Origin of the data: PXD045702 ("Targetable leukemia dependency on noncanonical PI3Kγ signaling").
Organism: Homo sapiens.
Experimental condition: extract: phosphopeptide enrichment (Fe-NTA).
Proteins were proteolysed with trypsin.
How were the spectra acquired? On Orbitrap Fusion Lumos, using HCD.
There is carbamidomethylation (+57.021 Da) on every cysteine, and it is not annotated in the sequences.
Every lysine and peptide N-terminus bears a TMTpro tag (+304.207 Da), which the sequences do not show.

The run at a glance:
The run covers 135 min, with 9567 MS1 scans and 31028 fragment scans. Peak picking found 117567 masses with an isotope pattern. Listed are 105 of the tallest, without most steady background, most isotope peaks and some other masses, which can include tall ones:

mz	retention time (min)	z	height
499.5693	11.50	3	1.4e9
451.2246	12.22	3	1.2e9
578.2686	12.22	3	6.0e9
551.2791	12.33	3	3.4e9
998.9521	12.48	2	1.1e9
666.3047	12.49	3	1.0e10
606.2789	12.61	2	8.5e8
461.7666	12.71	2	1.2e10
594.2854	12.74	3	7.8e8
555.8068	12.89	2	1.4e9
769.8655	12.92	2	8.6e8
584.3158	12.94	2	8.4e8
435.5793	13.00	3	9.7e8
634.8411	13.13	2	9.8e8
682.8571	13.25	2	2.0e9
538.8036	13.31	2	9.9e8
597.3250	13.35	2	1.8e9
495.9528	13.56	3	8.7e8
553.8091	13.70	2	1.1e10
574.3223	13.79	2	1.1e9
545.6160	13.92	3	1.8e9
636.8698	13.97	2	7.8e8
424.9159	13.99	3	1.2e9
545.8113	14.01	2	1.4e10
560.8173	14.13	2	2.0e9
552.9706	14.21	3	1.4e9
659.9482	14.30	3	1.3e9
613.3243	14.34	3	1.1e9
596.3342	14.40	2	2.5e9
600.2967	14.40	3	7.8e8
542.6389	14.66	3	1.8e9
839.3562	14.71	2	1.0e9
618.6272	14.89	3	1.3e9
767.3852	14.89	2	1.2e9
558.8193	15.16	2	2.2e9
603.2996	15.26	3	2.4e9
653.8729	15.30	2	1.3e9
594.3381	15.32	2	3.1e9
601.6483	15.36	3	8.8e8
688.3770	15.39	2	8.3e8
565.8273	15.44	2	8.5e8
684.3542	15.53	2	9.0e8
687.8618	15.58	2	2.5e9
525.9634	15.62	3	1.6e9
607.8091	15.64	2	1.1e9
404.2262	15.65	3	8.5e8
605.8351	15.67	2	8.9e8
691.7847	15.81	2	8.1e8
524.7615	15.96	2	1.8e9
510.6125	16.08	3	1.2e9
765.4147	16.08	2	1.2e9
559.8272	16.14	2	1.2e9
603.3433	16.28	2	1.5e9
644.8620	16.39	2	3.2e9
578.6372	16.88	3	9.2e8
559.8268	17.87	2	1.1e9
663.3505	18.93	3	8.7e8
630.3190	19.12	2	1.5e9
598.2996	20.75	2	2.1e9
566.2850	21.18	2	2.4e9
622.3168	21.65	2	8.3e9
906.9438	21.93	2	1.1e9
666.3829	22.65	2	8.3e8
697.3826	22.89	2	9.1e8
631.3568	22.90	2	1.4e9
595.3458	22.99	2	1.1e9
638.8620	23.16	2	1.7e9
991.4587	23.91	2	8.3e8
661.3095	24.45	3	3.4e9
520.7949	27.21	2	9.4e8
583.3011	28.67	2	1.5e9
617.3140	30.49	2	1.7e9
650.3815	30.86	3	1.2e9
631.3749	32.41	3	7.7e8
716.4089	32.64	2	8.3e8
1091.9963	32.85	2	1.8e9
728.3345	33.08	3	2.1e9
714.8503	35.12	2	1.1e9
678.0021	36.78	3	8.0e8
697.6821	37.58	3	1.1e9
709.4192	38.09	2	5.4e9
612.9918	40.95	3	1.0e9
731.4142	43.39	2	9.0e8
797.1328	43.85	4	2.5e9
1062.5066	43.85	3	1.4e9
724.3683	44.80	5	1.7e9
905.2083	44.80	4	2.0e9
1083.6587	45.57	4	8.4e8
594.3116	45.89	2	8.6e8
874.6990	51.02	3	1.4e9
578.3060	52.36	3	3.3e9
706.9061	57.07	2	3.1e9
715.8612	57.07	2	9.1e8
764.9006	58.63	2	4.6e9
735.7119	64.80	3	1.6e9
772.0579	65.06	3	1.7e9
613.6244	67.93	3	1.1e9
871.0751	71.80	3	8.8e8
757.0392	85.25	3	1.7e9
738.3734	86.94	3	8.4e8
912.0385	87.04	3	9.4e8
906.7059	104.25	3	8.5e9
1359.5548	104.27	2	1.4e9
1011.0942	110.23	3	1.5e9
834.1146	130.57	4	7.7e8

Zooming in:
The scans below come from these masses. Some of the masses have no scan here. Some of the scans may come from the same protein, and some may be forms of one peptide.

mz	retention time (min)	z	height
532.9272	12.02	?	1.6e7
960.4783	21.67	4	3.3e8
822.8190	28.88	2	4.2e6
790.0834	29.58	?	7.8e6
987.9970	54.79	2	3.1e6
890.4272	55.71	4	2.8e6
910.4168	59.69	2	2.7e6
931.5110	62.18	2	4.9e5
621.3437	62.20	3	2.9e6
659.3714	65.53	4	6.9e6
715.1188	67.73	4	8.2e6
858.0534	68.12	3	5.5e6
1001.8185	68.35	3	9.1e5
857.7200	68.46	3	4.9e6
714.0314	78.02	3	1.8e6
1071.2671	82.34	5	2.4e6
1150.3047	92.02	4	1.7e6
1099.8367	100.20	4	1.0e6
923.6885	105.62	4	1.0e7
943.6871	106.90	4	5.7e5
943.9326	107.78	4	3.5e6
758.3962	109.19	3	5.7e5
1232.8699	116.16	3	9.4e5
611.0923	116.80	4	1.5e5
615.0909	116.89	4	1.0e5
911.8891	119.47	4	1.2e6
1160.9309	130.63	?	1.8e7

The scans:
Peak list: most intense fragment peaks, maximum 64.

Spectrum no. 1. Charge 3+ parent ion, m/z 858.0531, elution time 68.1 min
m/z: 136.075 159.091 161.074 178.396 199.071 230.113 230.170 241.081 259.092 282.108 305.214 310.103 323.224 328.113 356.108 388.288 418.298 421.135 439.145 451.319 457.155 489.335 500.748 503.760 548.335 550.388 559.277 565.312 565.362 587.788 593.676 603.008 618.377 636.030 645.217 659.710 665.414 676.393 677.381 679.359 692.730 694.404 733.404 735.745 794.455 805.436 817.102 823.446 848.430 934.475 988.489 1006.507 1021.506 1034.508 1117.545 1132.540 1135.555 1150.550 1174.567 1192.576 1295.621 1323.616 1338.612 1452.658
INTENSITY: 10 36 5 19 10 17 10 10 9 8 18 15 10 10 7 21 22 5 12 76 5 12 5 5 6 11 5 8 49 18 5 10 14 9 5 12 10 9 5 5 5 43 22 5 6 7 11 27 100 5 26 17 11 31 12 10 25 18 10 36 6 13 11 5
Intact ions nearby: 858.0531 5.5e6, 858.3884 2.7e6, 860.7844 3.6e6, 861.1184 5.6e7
Best match: LAEDDWTGMES(ph)EEENK isolated at M+1
Confidence in the match: 0.99
Labelled peaks: 159.091 imm(W); 241.081 EE-18 internal; 259.092 EE internal; 305.214 cleaved tag; 418.298 b1; 451.319 y1; 489.335 b2; 548.335 y2-17; 565.362 y2; 618.377 b3; 676.393 y3-18; 677.381 y3-17; 694.404 y3; 733.404 b4; 805.436 y4-18; 823.446 y4; 848.430 b5; 934.475 y5-18; 1021.506 y6-98; 1034.508 b6; 1117.545 b7-18; 1135.555 b7; 1150.550 y7-98; 1174.567 b8-18; 1192.576 b8; 1295.621 a9; 1323.616 b9; 1338.612 y9-98; 1452.658 b10

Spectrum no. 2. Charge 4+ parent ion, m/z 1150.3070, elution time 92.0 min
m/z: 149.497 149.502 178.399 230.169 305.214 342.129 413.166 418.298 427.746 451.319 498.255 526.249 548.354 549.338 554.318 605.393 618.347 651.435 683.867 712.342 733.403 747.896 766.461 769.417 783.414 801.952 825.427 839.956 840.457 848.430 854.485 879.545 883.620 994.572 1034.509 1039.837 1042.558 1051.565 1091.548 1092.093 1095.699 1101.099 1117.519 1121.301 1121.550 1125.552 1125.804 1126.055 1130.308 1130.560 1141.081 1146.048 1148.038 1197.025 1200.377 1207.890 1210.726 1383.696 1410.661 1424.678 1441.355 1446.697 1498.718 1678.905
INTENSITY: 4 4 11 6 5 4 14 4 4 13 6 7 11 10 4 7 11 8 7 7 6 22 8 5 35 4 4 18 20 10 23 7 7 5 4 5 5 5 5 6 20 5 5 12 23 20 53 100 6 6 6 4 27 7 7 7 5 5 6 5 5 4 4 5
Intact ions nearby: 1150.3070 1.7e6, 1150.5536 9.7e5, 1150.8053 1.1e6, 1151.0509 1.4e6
Best match: LAEDDWTGMES(ph)EEENKKDDEEMDIDTVK
Confidence in the match: 0.55
Also possible: LAEDDWT(ph)GMESEEENKKDDEEMDIDTVK, 0.35
Same sequence; the site is what is uncertain.
Labelled peaks for the leading candidate: 305.214 cleaved tag; 418.298 b1; 451.319 y1; 651.435 y3; 733.403 b4; 766.461 y4; 848.430 b5; 879.545 y5; 994.572 y6; 1034.509 b6; 1125.804 p-98^4; 1126.055 p-98^4 M+1; 1146.048 p-17^4; 1383.696 y9; 1498.718 y10

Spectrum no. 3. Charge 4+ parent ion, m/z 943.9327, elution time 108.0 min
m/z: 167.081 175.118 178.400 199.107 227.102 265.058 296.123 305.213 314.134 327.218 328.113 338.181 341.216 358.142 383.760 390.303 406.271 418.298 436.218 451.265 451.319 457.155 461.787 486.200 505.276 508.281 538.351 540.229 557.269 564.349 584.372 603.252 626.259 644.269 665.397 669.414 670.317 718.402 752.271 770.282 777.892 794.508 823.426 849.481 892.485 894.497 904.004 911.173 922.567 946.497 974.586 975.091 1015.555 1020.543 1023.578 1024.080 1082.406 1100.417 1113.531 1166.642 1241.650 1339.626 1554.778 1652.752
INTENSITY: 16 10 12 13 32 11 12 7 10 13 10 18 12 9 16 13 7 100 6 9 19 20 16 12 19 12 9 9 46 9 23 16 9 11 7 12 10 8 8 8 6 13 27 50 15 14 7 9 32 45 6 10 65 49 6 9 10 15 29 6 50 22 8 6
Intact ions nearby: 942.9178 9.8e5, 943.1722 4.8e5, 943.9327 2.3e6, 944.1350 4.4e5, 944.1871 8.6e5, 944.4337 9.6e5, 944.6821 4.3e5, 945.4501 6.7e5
Best match: IPS(ph)PLQPEMQGTPDDEPSEPEPS(ph)PSTLIYR isolated at M+1
Confidence in the match: 0.90
Labelled peaks: 175.118 y1; 199.107 TP internal; 227.102 PE internal; 265.058 PS(ph) internal; 296.123 TPD-18 internal; 305.213 cleaved tag; 314.134 TPD internal; 328.113 PDD internal; 338.181 y2; 358.142 PEM internal; 390.303 a1; 418.298 b1; 451.265 y3; 457.155 PDDE internal; 486.200 QPEM internal; 508.281 y9-98^2; 540.229 PSEPE internal; 557.269 y9^2; 564.349 y4; 584.372 b3-98; 603.252 PS(ph)PLQ internal; 644.269 PEMQGT internal; 665.397 y5; 670.317 y11^2; 777.892 y14-98^2; 794.508 b5-98; 849.481 y7; 892.485 b5; 922.567 b6-98; 1015.555 y9-98; 1020.543 b6; 1113.531 y9; 1241.650 y11-98; 1339.626 y11; 1554.778 y14-98; 1652.752 y14

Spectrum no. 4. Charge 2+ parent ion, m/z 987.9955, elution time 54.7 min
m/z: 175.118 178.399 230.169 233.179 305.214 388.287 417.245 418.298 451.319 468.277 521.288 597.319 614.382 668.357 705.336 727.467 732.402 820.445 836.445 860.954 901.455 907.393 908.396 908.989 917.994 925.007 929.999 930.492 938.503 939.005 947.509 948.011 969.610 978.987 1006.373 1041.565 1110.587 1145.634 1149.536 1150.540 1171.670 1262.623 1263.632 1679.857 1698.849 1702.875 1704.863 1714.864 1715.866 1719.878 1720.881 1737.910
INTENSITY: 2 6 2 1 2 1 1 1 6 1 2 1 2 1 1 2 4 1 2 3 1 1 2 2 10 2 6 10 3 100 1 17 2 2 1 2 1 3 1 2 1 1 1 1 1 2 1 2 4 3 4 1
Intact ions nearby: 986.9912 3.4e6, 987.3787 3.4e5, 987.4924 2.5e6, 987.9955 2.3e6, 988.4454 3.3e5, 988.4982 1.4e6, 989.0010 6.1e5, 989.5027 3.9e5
Best match: YEAVS(ph)PERLELER
Confidence in the match: 0.99
Labelled peaks: 175.118 y1; 305.214 cleaved tag; 417.245 y3; 468.277 b1; 521.288 y8^2; 597.319 b2; 668.357 b3; 836.445 b5-98; 939.005 p-98^2; 978.987 p-18^2; 1041.565 y8; 1110.587 y9-98

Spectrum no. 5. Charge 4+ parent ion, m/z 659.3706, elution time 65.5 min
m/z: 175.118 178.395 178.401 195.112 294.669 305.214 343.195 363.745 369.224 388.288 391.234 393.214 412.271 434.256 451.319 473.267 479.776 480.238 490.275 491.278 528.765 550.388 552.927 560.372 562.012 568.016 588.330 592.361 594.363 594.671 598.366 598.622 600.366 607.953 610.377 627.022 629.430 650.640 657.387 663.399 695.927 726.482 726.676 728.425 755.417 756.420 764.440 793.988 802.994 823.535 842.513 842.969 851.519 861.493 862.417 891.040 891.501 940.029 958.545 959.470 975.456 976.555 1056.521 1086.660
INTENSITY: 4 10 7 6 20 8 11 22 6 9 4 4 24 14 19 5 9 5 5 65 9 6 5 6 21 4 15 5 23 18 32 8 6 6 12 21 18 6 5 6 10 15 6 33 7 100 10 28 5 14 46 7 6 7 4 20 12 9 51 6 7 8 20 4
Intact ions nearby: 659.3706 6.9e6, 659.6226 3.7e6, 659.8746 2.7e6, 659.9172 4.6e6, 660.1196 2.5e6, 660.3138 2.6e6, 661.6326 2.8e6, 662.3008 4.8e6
Best match: EGPPAPPPVKPPPS(ph)PVNIR
Confidence in the match: 0.99
Labelled peaks: 175.118 y1; 195.112 PP internal; 305.214 cleaved tag; 391.234 PPPV internal; 434.256 b1; 473.267 b2-18; 479.776 y9-98^2; 480.238 y8^2; 491.278 b2; 528.765 y9^2; 588.330 b3; 594.671 y13^3; 598.366 y5; 627.022 y14^3; 629.430 PVK internal; 695.927 y10-98^2; 726.482 PPVK internal; 728.425 a5; 756.420 b5; 764.440 y7-98; 793.988 y12-98^2; 823.535 PPPVK internal; 842.513 y13-98^2; 842.969 y12^2; 861.493 y8-98; 862.417 y7; 891.040 y14-98^2; 891.501 y13^2; 940.029 y14^2; 958.545 y9-98; 959.470 y8; 1056.521 y9

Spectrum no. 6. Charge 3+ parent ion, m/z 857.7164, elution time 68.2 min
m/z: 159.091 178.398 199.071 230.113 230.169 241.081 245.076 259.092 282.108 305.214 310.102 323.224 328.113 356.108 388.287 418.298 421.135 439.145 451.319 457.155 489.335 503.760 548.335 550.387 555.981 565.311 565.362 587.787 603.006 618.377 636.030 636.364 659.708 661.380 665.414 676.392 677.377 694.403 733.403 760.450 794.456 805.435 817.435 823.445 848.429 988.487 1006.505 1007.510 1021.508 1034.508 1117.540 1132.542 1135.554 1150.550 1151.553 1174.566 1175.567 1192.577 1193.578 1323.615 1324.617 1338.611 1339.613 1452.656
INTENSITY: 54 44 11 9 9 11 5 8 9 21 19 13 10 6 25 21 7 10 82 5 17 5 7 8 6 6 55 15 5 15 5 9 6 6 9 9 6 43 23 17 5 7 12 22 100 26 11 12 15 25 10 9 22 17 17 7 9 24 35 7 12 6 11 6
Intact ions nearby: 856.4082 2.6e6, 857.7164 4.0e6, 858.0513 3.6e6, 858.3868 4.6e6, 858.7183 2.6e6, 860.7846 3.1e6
Best match: LAEDDWTGMES(ph)EEENK
Confidence in the match: 0.99
Labelled peaks: 159.091 imm(W); 241.081 EE-18 internal; 245.076 ED internal; 259.092 EE internal; 305.214 cleaved tag; 418.298 b1; 451.319 y1; 489.335 b2; 548.335 y2-17; 565.362 y2; 618.377 b3; 676.392 y3-18; 677.377 y3-17; 694.403 y3; 733.403 b4; 805.435 y4-18; 823.445 y4; 848.429 b5; 1021.508 y6-98; 1034.508 b6; 1117.540 b7-18; 1135.554 b7; 1150.550 y7-98; 1151.553 y7-98 M+1; 1174.566 b8-18; 1175.567 b8-18 M+1; 1192.577 b8; 1193.578 b8 M+1; 1323.615 b9; 1338.611 y9-98; 1452.656 b10

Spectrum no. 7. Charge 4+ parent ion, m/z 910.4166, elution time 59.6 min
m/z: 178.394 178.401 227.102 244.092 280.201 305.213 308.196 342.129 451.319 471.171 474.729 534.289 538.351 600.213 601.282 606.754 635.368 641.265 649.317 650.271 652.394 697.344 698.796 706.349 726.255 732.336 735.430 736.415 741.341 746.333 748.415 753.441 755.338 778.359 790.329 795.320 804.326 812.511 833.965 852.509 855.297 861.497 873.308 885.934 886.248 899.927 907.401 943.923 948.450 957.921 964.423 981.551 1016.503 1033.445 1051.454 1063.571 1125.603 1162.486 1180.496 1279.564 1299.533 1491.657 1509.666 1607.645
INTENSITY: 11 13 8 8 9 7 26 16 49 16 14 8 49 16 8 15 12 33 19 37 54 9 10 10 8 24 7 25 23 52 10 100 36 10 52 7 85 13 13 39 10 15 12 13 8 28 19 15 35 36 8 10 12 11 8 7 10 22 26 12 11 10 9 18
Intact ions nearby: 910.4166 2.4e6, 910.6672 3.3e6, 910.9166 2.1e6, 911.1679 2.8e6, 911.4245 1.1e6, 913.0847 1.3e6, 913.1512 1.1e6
Best match: ERECS(ph)PS(ph)SPLPPLPEDEEGSEVTNSK
Confidence in the match: 0.70
Also possible: ERECS(ph)PSS(ph)PLPPLPEDEEGSEVTNSK, 0.25
Same sequence; the site is what is uncertain.
Labelled peaks for the leading candidate: 227.102 PE internal; 305.213 cleaved tag; 308.196 PLP internal; 342.129 PED internal; 451.319 y1; 471.171 PEDE internal; 474.729 b5-98^2; 534.289 PPLPE internal; 538.351 y2; 600.213 PEDEE internal; 606.754 b7-98^2; 635.368 y3-17; 649.317 PPLPED internal; 650.271 b8-98^2; 652.394 y3; 698.796 b9-98^2; 735.430 y4-18; 736.415 y4-17; 741.341 y11-17^2; 753.441 y4; 755.338 b10-98^2; 795.320 b10-18^2; 804.326 b10^2; 852.509 y5; 948.450 b5-98; 957.921 b13^2; 981.551 y6; 1016.503 y16^2; 1125.603 y8; 1299.533 b8-98; 1509.666 b10-98; 1607.645 b10

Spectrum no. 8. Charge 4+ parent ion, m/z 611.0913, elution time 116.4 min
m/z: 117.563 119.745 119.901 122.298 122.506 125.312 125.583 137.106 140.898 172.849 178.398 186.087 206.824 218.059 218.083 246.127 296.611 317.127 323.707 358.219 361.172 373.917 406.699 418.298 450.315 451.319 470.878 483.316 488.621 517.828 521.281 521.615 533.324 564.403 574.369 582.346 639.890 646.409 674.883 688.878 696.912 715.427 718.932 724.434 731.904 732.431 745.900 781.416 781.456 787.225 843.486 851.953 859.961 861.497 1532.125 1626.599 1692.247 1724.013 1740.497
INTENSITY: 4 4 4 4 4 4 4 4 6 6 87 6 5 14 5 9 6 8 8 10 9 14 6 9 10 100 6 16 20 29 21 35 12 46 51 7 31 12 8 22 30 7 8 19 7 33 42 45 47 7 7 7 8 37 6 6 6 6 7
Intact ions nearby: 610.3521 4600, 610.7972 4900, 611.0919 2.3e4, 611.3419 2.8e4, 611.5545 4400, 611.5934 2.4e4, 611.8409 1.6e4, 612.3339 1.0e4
Best match: KIDS(ph)LMNAVGCLK
Confidence in the match: 0.99
Labelled peaks: 186.087 NA internal; 218.059 GC internal; 317.127 MNA internal; 451.319 y1; 483.316 b3^2; 517.828 b4-98^2; 564.403 y2; 574.369 b5-98^2; 639.890 b6-98^2; 688.878 b6^2; 696.912 b7-98^2; 724.434 y3; 732.431 b8-98^2; 745.900 b7^2; 781.416 b8^2; 781.456 y4

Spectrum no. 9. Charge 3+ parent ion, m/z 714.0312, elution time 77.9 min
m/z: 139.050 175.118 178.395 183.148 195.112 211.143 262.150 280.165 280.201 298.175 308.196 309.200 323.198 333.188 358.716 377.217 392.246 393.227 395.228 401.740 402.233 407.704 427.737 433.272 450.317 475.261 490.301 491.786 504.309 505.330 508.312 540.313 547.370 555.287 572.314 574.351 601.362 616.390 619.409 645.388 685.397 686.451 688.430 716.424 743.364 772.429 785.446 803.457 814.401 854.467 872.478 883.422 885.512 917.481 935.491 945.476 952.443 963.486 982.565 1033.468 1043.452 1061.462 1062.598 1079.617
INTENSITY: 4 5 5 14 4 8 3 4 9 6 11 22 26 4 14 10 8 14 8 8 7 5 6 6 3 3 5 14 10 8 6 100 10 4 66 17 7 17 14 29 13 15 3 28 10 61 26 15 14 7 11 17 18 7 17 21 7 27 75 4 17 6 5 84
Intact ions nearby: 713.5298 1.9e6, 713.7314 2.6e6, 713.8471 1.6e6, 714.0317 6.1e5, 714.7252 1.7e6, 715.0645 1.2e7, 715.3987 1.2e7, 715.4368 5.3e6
Best match: SLS(ph)AASCPPISLPAAASR
Confidence in the match: 0.99
Labelled peaks: 175.118 y1; 183.148 PI-28 internal; 195.112 PP internal; 211.143 PI internal; 262.150 y2; 280.165 PIS-18 internal; 298.175 PIS internal; 308.196 PPI internal; 333.188 y3; 392.246 b1; 395.228 PPIS internal; 475.261 y5; 491.786 y10^2; 505.330 b2; 508.312 PPISL internal; 540.313 y11^2; 555.287 y6-17; 572.314 y6; 574.351 b3-98; 645.388 b4-98; 685.397 y7; 716.424 b5-98; 743.364 b4; 772.429 y8; 803.457 b6-98; 814.401 b5; 883.422 b6-18; 885.512 y9; 963.486 b7-98; 982.565 y10; 1033.468 a7; 1043.452 b7-18; 1061.462 b7; 1062.598 y11-17; 1079.617 y11

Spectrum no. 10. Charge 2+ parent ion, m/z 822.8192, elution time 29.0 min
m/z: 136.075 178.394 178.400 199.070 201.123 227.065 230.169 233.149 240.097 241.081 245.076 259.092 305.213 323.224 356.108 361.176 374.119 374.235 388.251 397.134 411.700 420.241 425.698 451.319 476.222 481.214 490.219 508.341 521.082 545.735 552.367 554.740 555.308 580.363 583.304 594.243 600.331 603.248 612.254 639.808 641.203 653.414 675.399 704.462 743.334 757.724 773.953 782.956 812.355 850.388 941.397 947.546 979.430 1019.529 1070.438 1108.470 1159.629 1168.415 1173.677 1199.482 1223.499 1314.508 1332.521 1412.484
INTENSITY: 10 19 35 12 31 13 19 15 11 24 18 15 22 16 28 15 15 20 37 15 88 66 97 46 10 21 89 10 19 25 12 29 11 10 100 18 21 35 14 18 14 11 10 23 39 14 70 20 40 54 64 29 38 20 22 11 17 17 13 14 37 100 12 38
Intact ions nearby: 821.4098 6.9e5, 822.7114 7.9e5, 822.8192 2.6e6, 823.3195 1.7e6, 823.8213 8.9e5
Best match: DYCS(ph)EEEDIT
Confidence in the match: 0.99
Labelled peaks: 136.075 imm(Y); 233.149 y2; 305.213 cleaved tag; 356.108 EED-18 internal; 374.119 EED internal; 420.241 b1; 555.308 a2; 583.304 b2; 743.334 b3; 812.355 b4-98; 941.397 b5-98; 1070.438 b6-98; 1168.415 b6; 1199.482 b7-98; 1314.508 b8-98; 1412.484 b8

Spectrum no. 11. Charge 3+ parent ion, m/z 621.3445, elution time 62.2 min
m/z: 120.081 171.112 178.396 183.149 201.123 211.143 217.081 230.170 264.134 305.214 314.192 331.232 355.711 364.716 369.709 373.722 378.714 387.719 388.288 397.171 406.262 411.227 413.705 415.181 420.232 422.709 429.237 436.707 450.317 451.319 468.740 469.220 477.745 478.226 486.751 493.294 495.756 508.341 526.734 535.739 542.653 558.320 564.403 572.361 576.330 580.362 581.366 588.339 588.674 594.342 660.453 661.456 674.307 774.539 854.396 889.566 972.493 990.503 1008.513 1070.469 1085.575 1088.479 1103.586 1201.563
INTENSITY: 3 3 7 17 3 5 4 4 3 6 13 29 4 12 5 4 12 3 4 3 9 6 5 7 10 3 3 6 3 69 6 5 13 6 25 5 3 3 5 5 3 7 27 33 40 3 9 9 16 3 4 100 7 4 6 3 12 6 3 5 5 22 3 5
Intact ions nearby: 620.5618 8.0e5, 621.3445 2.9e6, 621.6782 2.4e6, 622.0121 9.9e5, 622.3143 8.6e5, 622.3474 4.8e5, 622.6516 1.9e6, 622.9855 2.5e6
Best match: TST(ph)PTTDLPIK
Confidence in the match: 0.95
Labelled peaks: 183.149 LP-28 internal; 211.143 LP internal; 217.081 TD internal; 305.214 cleaved tag; 331.232 y3^2; 406.262 b1; 415.181 PTTD internal; 451.319 y1; 493.294 b2; 564.403 y2; 576.330 b3-98; 661.456 y3; 674.307 b3; 774.539 y4; 854.396 b5-18; 889.566 y5; 990.503 b7-98; 1070.469 b7-18; 1088.479 b7; 1103.586 b8-98; 1201.563 b8

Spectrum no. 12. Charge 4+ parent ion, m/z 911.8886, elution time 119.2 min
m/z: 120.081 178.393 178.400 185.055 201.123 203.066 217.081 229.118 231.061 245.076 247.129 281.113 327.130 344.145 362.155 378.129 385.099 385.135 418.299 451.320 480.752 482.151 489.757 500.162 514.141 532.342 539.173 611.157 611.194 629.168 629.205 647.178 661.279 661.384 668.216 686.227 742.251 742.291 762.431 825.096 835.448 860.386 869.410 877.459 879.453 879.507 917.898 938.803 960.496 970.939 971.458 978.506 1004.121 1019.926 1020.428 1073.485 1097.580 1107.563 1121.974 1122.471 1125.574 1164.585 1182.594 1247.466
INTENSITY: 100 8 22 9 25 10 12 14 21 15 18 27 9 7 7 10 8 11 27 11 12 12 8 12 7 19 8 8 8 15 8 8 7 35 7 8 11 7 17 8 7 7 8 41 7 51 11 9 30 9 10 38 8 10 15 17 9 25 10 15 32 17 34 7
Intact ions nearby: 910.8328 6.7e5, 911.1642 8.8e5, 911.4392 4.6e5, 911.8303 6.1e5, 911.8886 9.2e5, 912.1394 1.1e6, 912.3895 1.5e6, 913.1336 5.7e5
Best match: no peptide assigned

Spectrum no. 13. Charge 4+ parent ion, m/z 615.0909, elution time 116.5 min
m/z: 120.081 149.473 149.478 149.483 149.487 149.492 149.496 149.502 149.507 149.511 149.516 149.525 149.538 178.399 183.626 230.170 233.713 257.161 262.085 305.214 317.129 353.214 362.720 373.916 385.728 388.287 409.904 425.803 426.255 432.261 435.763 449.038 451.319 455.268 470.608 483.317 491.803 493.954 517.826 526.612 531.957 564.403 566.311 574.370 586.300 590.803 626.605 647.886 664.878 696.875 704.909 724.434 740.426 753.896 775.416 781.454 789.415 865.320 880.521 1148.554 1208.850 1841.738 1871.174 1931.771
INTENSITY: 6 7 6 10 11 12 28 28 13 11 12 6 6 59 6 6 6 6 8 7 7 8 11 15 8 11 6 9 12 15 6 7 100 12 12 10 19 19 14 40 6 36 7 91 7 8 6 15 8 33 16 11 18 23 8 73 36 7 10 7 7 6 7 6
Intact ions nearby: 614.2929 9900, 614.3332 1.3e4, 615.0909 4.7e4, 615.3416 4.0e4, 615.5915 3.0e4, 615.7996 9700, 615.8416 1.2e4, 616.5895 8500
Against scan 8, the neutral mass is about 16.00 Da heavier. Shared peaks include that scan's b3^2, y1, y2, y3 and y4. Shifted by that mass, divided by the ion's charge: scan 8's b6^2 to 696.875, b7^2 to 753.896, b8^2 to 789.415.
Best match: KIDS(ph)LM(ox)NAVGCLK
Confidence in the match: 0.99
Labelled peaks: 262.085 M(ox)N internal; 305.214 cleaved tag; 317.129 VGC internal; 362.720 y3^2; 425.803 b2^2; 451.319 y1; 483.317 b3^2; 517.826 b4-98^2; 564.403 y2; 574.370 b5-98^2; 647.886 b6-98^2; 696.875 b6^2; 704.909 b7-98^2; 724.434 y3; 740.426 b8-98^2; 753.896 b7^2; 781.454 y4; 789.415 b8^2; 880.521 y5

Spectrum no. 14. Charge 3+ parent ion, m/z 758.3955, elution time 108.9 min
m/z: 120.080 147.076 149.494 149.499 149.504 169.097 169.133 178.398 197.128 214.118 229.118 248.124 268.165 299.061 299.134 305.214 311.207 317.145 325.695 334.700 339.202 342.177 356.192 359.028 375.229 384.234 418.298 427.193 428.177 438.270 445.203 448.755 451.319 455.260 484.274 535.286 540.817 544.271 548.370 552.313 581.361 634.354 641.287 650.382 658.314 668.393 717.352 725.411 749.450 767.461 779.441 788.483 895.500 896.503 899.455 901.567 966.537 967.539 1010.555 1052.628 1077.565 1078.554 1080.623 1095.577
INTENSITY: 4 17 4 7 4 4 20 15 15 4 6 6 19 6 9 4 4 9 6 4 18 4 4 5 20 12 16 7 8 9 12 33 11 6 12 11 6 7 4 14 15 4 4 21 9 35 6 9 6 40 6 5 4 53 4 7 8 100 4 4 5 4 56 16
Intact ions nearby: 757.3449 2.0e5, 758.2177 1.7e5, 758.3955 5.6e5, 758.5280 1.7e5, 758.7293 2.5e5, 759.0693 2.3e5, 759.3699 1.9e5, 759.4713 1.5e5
Best match: IYSVEALPVAAVNVQS(ph)TQ
Confidence in the match: 0.95
Labelled peaks: 147.076 y1; 169.133 PV-28 internal; 197.128 PV internal; 214.118 VN internal; 229.118 VE internal; 248.124 y2; 268.165 PVA internal; 305.214 cleaved tag; 317.145 y3-98; 339.202 PVAA internal; 342.177 NVQ internal; 356.192 AAVN internal; 418.298 b1; 438.270 PVAAV internal; 445.203 y4-98; 544.271 y5-98; 552.313 PVAAVN internal; 581.361 b2; 650.382 b3-18; 658.314 y6-98; 668.393 b3; 749.450 b4-18; 767.461 b4; 896.503 b5; 899.455 y9-98; 967.539 b6; 1052.628 a7; 1080.623 b7; 1095.577 y11-98

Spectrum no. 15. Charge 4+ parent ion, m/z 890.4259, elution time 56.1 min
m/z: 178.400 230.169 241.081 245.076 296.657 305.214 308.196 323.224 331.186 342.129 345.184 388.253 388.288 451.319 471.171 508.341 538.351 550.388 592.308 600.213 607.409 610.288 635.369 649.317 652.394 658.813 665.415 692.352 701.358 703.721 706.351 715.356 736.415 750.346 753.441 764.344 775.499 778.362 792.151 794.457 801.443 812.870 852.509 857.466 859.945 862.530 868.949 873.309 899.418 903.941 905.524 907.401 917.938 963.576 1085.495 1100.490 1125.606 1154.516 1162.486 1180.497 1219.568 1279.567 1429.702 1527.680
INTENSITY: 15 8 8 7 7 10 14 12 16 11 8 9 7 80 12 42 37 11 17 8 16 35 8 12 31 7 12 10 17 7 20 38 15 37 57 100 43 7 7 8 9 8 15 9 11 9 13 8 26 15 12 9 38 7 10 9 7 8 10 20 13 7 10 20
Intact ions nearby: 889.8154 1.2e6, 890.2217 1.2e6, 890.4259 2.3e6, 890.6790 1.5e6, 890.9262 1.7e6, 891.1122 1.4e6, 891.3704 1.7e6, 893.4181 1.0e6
Best match: ERECS(ph)PSSPLPPLPEDEEGSEVTNSK
Confidence in the match: 0.50
Also possible: ERECSPSS(ph)PLPPLPEDEEGSEVTNSK, 0.30; ERECSPS(ph)SPLPPLPEDEEGSEVTNSK, 0.10
Same sequence; the site is what is uncertain.
Labelled peaks for the leading candidate: 245.076 ED internal; 305.214 cleaved tag; 308.196 PLP internal; 342.129 PED internal; 451.319 y1; 471.171 PEDE internal; 538.351 y2; 600.213 PEDEE internal; 610.288 b8-98^2; 635.369 y3-17; 649.317 PPLPED internal; 652.394 y3; 658.813 b9-98^2; 692.352 y10^2; 715.356 b10-98^2; 736.415 y4-17; 753.441 y4; 764.344 b10^2; 812.870 b11^2; 852.509 y5; 868.949 b13-98^2; 917.938 b13^2; 1125.606 y8; 1219.568 b8-98; 1429.702 b10-98; 1527.680 b10

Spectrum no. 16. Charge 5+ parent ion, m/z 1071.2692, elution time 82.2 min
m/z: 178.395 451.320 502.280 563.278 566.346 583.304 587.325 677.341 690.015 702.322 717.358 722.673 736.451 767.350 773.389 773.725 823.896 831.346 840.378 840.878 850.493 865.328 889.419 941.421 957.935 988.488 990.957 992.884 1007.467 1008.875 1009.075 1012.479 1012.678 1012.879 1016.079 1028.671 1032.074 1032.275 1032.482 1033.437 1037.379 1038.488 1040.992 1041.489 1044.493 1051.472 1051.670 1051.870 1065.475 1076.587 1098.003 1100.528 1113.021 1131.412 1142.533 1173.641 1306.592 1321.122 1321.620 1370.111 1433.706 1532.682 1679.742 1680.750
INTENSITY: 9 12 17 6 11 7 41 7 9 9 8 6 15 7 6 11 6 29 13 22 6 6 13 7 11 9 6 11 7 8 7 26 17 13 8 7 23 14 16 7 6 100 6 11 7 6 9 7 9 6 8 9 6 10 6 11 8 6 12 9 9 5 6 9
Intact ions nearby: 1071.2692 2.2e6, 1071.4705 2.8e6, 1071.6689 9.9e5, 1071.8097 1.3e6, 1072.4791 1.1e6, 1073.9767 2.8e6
Best match: unknown

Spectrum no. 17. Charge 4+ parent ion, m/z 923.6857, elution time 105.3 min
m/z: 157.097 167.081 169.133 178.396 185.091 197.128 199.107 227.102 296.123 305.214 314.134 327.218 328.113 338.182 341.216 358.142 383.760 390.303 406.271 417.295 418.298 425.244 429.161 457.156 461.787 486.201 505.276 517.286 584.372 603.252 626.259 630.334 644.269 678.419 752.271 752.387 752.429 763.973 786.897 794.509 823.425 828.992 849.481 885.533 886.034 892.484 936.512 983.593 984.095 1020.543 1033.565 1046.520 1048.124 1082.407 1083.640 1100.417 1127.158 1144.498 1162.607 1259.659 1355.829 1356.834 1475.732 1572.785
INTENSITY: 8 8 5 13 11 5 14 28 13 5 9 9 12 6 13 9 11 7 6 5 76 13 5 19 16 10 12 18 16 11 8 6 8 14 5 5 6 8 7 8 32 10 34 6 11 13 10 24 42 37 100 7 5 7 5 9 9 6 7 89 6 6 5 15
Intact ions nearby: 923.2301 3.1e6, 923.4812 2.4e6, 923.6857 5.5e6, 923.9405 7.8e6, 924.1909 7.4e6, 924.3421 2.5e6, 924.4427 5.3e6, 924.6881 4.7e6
Best match: IPS(ph)PLQPEMQGTPDDEPSEPEPSPSTLIYR
Confidence in the match: 0.90
Labelled peaks: 157.097 PS-28 internal; 167.081 PS-18 internal; 185.091 PS internal; 199.107 TP internal; 227.102 PE internal; 296.123 TPD-18 internal; 305.214 cleaved tag; 314.134 TPD internal; 328.113 PDD internal; 338.182 y2; 358.142 PEM internal; 390.303 a1; 418.298 b1; 425.244 y7^2; 429.161 TPDD internal; 457.156 PDDE internal; 486.201 QPEM internal; 517.286 y9^2; 584.372 b3-98; 603.252 PS(ph)PLQ internal; 630.334 y11^2; 644.269 PEMQGT internal; 752.429 y6; 786.897 y14^2; 794.509 b5-98; 849.481 y7; 892.484 b5; 936.512 y8; 1020.543 b6; 1033.565 y9; 1162.607 y10; 1259.659 y11; 1475.732 y13; 1572.785 y14

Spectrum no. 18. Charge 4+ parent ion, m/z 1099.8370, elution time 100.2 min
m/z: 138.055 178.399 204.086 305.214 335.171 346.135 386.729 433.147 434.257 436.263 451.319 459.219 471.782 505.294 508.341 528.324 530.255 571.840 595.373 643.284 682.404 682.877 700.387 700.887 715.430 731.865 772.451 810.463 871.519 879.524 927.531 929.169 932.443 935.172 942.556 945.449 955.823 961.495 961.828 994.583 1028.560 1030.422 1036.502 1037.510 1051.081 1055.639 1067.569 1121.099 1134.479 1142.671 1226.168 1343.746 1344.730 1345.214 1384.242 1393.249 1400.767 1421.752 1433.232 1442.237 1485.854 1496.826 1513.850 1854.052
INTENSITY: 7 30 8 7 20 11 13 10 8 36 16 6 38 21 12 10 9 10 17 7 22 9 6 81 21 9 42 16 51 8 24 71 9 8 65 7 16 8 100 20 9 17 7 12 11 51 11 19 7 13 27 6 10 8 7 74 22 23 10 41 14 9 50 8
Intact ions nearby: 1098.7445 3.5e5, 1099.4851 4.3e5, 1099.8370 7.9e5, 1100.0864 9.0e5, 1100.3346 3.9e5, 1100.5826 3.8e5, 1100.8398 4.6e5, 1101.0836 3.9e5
Best match: EAPLGVAISSNGLPPAS(ph)PLGQSDKPSGADALQSSGK
Confidence in the match: 0.99
Labelled peaks: 305.214 cleaved tag; 346.135 SSNG internal; 433.147 PPAS(ph) internal; 434.257 b1; 451.319 y1; 505.294 b2; 508.341 y2; 595.373 y3; 643.284 PPAS(ph)PL internal; 682.404 y4; 715.430 b4; 772.451 b5; 810.463 y5; 871.519 b6; 927.531 y13^2; 942.556 b7; 961.828 y23^3; 994.583 y7; 1028.560 y15^2; 1055.639 b8; 1121.099 y17^2; 1142.671 b9; 1226.168 y19^2; 1343.746 b11; 1344.730 y22-98^2; 1393.249 y23-98^2; 1400.767 b12; 1421.752 y12; 1433.232 y23-18^2; 1442.237 y23^2; 1485.854 a13; 1496.826 b13-17; 1513.850 b13; 1854.052 y13

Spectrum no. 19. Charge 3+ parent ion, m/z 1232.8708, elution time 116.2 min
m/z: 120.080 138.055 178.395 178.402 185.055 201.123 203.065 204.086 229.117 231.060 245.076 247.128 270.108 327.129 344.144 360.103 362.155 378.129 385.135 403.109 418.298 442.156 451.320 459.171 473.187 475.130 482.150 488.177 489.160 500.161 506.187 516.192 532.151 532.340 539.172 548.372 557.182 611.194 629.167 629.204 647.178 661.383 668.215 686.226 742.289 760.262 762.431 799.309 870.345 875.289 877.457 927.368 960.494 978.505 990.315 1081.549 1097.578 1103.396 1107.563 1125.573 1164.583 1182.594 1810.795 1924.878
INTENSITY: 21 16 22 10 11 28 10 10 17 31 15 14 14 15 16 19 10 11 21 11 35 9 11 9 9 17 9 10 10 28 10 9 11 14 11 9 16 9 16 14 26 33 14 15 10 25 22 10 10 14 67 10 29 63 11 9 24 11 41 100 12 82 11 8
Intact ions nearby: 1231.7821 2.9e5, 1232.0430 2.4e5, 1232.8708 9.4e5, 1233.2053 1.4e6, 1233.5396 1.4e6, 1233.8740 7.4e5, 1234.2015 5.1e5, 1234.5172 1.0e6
Best match: unknown

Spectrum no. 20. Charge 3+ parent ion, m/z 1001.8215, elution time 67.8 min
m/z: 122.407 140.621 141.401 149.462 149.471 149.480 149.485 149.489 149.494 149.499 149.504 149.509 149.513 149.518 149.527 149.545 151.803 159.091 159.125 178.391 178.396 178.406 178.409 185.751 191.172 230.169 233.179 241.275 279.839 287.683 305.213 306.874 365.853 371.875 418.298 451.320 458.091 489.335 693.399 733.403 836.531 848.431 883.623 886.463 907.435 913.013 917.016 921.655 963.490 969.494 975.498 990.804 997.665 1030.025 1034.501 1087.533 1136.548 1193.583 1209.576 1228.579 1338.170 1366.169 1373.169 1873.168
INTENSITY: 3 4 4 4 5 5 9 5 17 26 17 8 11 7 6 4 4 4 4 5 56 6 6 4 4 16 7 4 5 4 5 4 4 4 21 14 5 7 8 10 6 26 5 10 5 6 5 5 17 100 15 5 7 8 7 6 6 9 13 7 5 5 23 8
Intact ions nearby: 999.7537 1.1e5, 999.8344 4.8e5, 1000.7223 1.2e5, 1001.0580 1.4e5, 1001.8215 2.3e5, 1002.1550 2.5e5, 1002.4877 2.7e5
Compared with scan 6, the neutral mass is about 432.32 Da heavier. Recurring here: that scan's b1, b2, b4, b5, b6 and y1. Shifted by that mass: that scan's y2 to 997.665 (y3 here).
Best match: LAEDDWTGMES(ph)EEENKK
Confidence in the match: 0.70
Also possible: LAEDDWT(ph)GMESEEENKK, 0.30
Same sequence; the site is what is uncertain.
Labelled peaks for the leading candidate: 159.091 imm(W); 305.213 cleaved tag; 418.298 b1; 451.320 y1; 489.335 b2; 733.403 b4; 848.431 b5; 883.623 y2; 997.665 y3; 1034.501 b6

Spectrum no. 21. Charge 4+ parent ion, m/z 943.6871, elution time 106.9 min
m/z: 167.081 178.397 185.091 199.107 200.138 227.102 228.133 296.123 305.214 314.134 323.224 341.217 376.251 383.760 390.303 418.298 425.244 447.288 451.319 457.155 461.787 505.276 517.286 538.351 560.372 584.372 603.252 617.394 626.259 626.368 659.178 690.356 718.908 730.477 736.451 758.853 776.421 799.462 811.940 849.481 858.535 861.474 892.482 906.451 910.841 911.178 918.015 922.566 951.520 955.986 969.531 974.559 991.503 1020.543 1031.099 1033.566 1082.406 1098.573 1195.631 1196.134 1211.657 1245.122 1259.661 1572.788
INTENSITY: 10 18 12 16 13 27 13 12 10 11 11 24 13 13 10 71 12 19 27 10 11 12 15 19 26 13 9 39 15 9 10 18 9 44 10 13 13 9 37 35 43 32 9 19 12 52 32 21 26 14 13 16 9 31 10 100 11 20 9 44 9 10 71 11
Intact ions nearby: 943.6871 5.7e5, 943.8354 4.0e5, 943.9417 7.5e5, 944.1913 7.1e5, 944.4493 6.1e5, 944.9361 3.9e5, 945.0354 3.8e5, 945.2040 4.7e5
Relative to scan 17, this peptide measures about 80.01 Da heavier. Recurring here: scan 17's b5, b6, y7, y7^2, y9, y9^2, y11 and y14.
Best match: IPS(ph)PLQPEMQGT(ph)PDDEPSEPEPSPSTLIYR
Confidence in the match: 0.85
Labelled peaks: 296.123 EPS-18 internal; 305.214 cleaved tag; 314.134 EPS internal; 390.303 a1; 418.298 b1; 425.244 y7^2; 457.155 PDDE internal; 517.286 y9^2; 584.372 b3-98; 603.252 PS(ph)PLQ internal; 849.481 y7; 892.482 b5; 922.566 b6-98; 1020.543 b6; 1033.566 y9; 1259.661 y11; 1572.788 y14

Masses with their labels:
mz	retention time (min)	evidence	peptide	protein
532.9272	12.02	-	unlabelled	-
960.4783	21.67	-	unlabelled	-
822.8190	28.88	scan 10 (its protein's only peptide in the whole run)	DYCS(ph)EEEDIT	C1orf21 (rests on one peptide)
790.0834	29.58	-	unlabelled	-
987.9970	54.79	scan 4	YEAVS(ph)PERLELER	MAML1
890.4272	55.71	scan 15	ERECS(ph)PSSPLPPLPEDEEGSEVTNSK (site uncertain)	LIN37
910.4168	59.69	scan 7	ERECS(ph)PS(ph)SPLPPLPEDEEGSEVTNSK (site uncertain)	LIN37
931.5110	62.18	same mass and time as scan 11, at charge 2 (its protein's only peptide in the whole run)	TST(ph)PTTDLPIK	SATB2 (rests on one peptide)
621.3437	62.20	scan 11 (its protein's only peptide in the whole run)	TST(ph)PTTDLPIK	SATB2 (rests on one peptide)
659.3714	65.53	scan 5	EGPPAPPPVKPPPS(ph)PVNIR	WIPF2
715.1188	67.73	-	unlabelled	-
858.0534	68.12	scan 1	LAEDDWTGMES(ph)EEENK isolated at M+1	SNUPN
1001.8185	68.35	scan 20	LAEDDWTGMES(ph)EEENKK (site uncertain)	SNUPN
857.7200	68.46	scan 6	LAEDDWTGMES(ph)EEENK	SNUPN
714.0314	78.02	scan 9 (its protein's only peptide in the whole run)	SLS(ph)AASCPPISLPAAASR	GARS1 (rests on one peptide)
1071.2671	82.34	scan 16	unlabelled	-
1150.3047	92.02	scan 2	LAEDDWTGMES(ph)EEENKKDDEEMDIDTVK (site uncertain)	SNUPN
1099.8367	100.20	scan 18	EAPLGVAISSNGLPPAS(ph)PLGQSDKPSGADALQSSGK	MAML1
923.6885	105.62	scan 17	IPS(ph)PLQPEMQGTPDDEPSEPEPSPSTLIYR	LIN37
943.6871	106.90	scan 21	IPS(ph)PLQPEMQGT(ph)PDDEPSEPEPSPSTLIYR	LIN37
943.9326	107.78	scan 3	IPS(ph)PLQPEMQGTPDDEPSEPEPS(ph)PSTLIYR isolated at M+1	LIN37
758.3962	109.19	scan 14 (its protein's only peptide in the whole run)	IYSVEALPVAAVNVQS(ph)TQ	FASTKD2 (rests on one peptide)
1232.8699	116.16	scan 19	unlabelled	-
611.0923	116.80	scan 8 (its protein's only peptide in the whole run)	KIDS(ph)LMNAVGCLK	ODF2 (rests on one peptide)
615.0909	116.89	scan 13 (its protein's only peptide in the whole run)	KIDS(ph)LM(ox)NAVGCLK	ODF2 (rests on one peptide)
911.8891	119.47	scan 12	unlabelled	-
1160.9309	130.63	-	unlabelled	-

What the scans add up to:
- Scans 1, 2, 6 and 20: 3 peptides of Snurportin-1 (SNUPN, O95149). These scans cover residues 65-92 of its 360 residues.
- Scans 3, 7, 15, 17 and 21: 2 peptides of Protein lin-37 homolog (LIN37, Q96GY3). These scans cover residues 131-156 and 180-209 of its 246 residues.
- Scans 4 and 18: 2 peptides of Mastermind-like protein 1 (MAML1, Q92585). These scans cover residues 41-53 and 143-178 of its 1016 residues.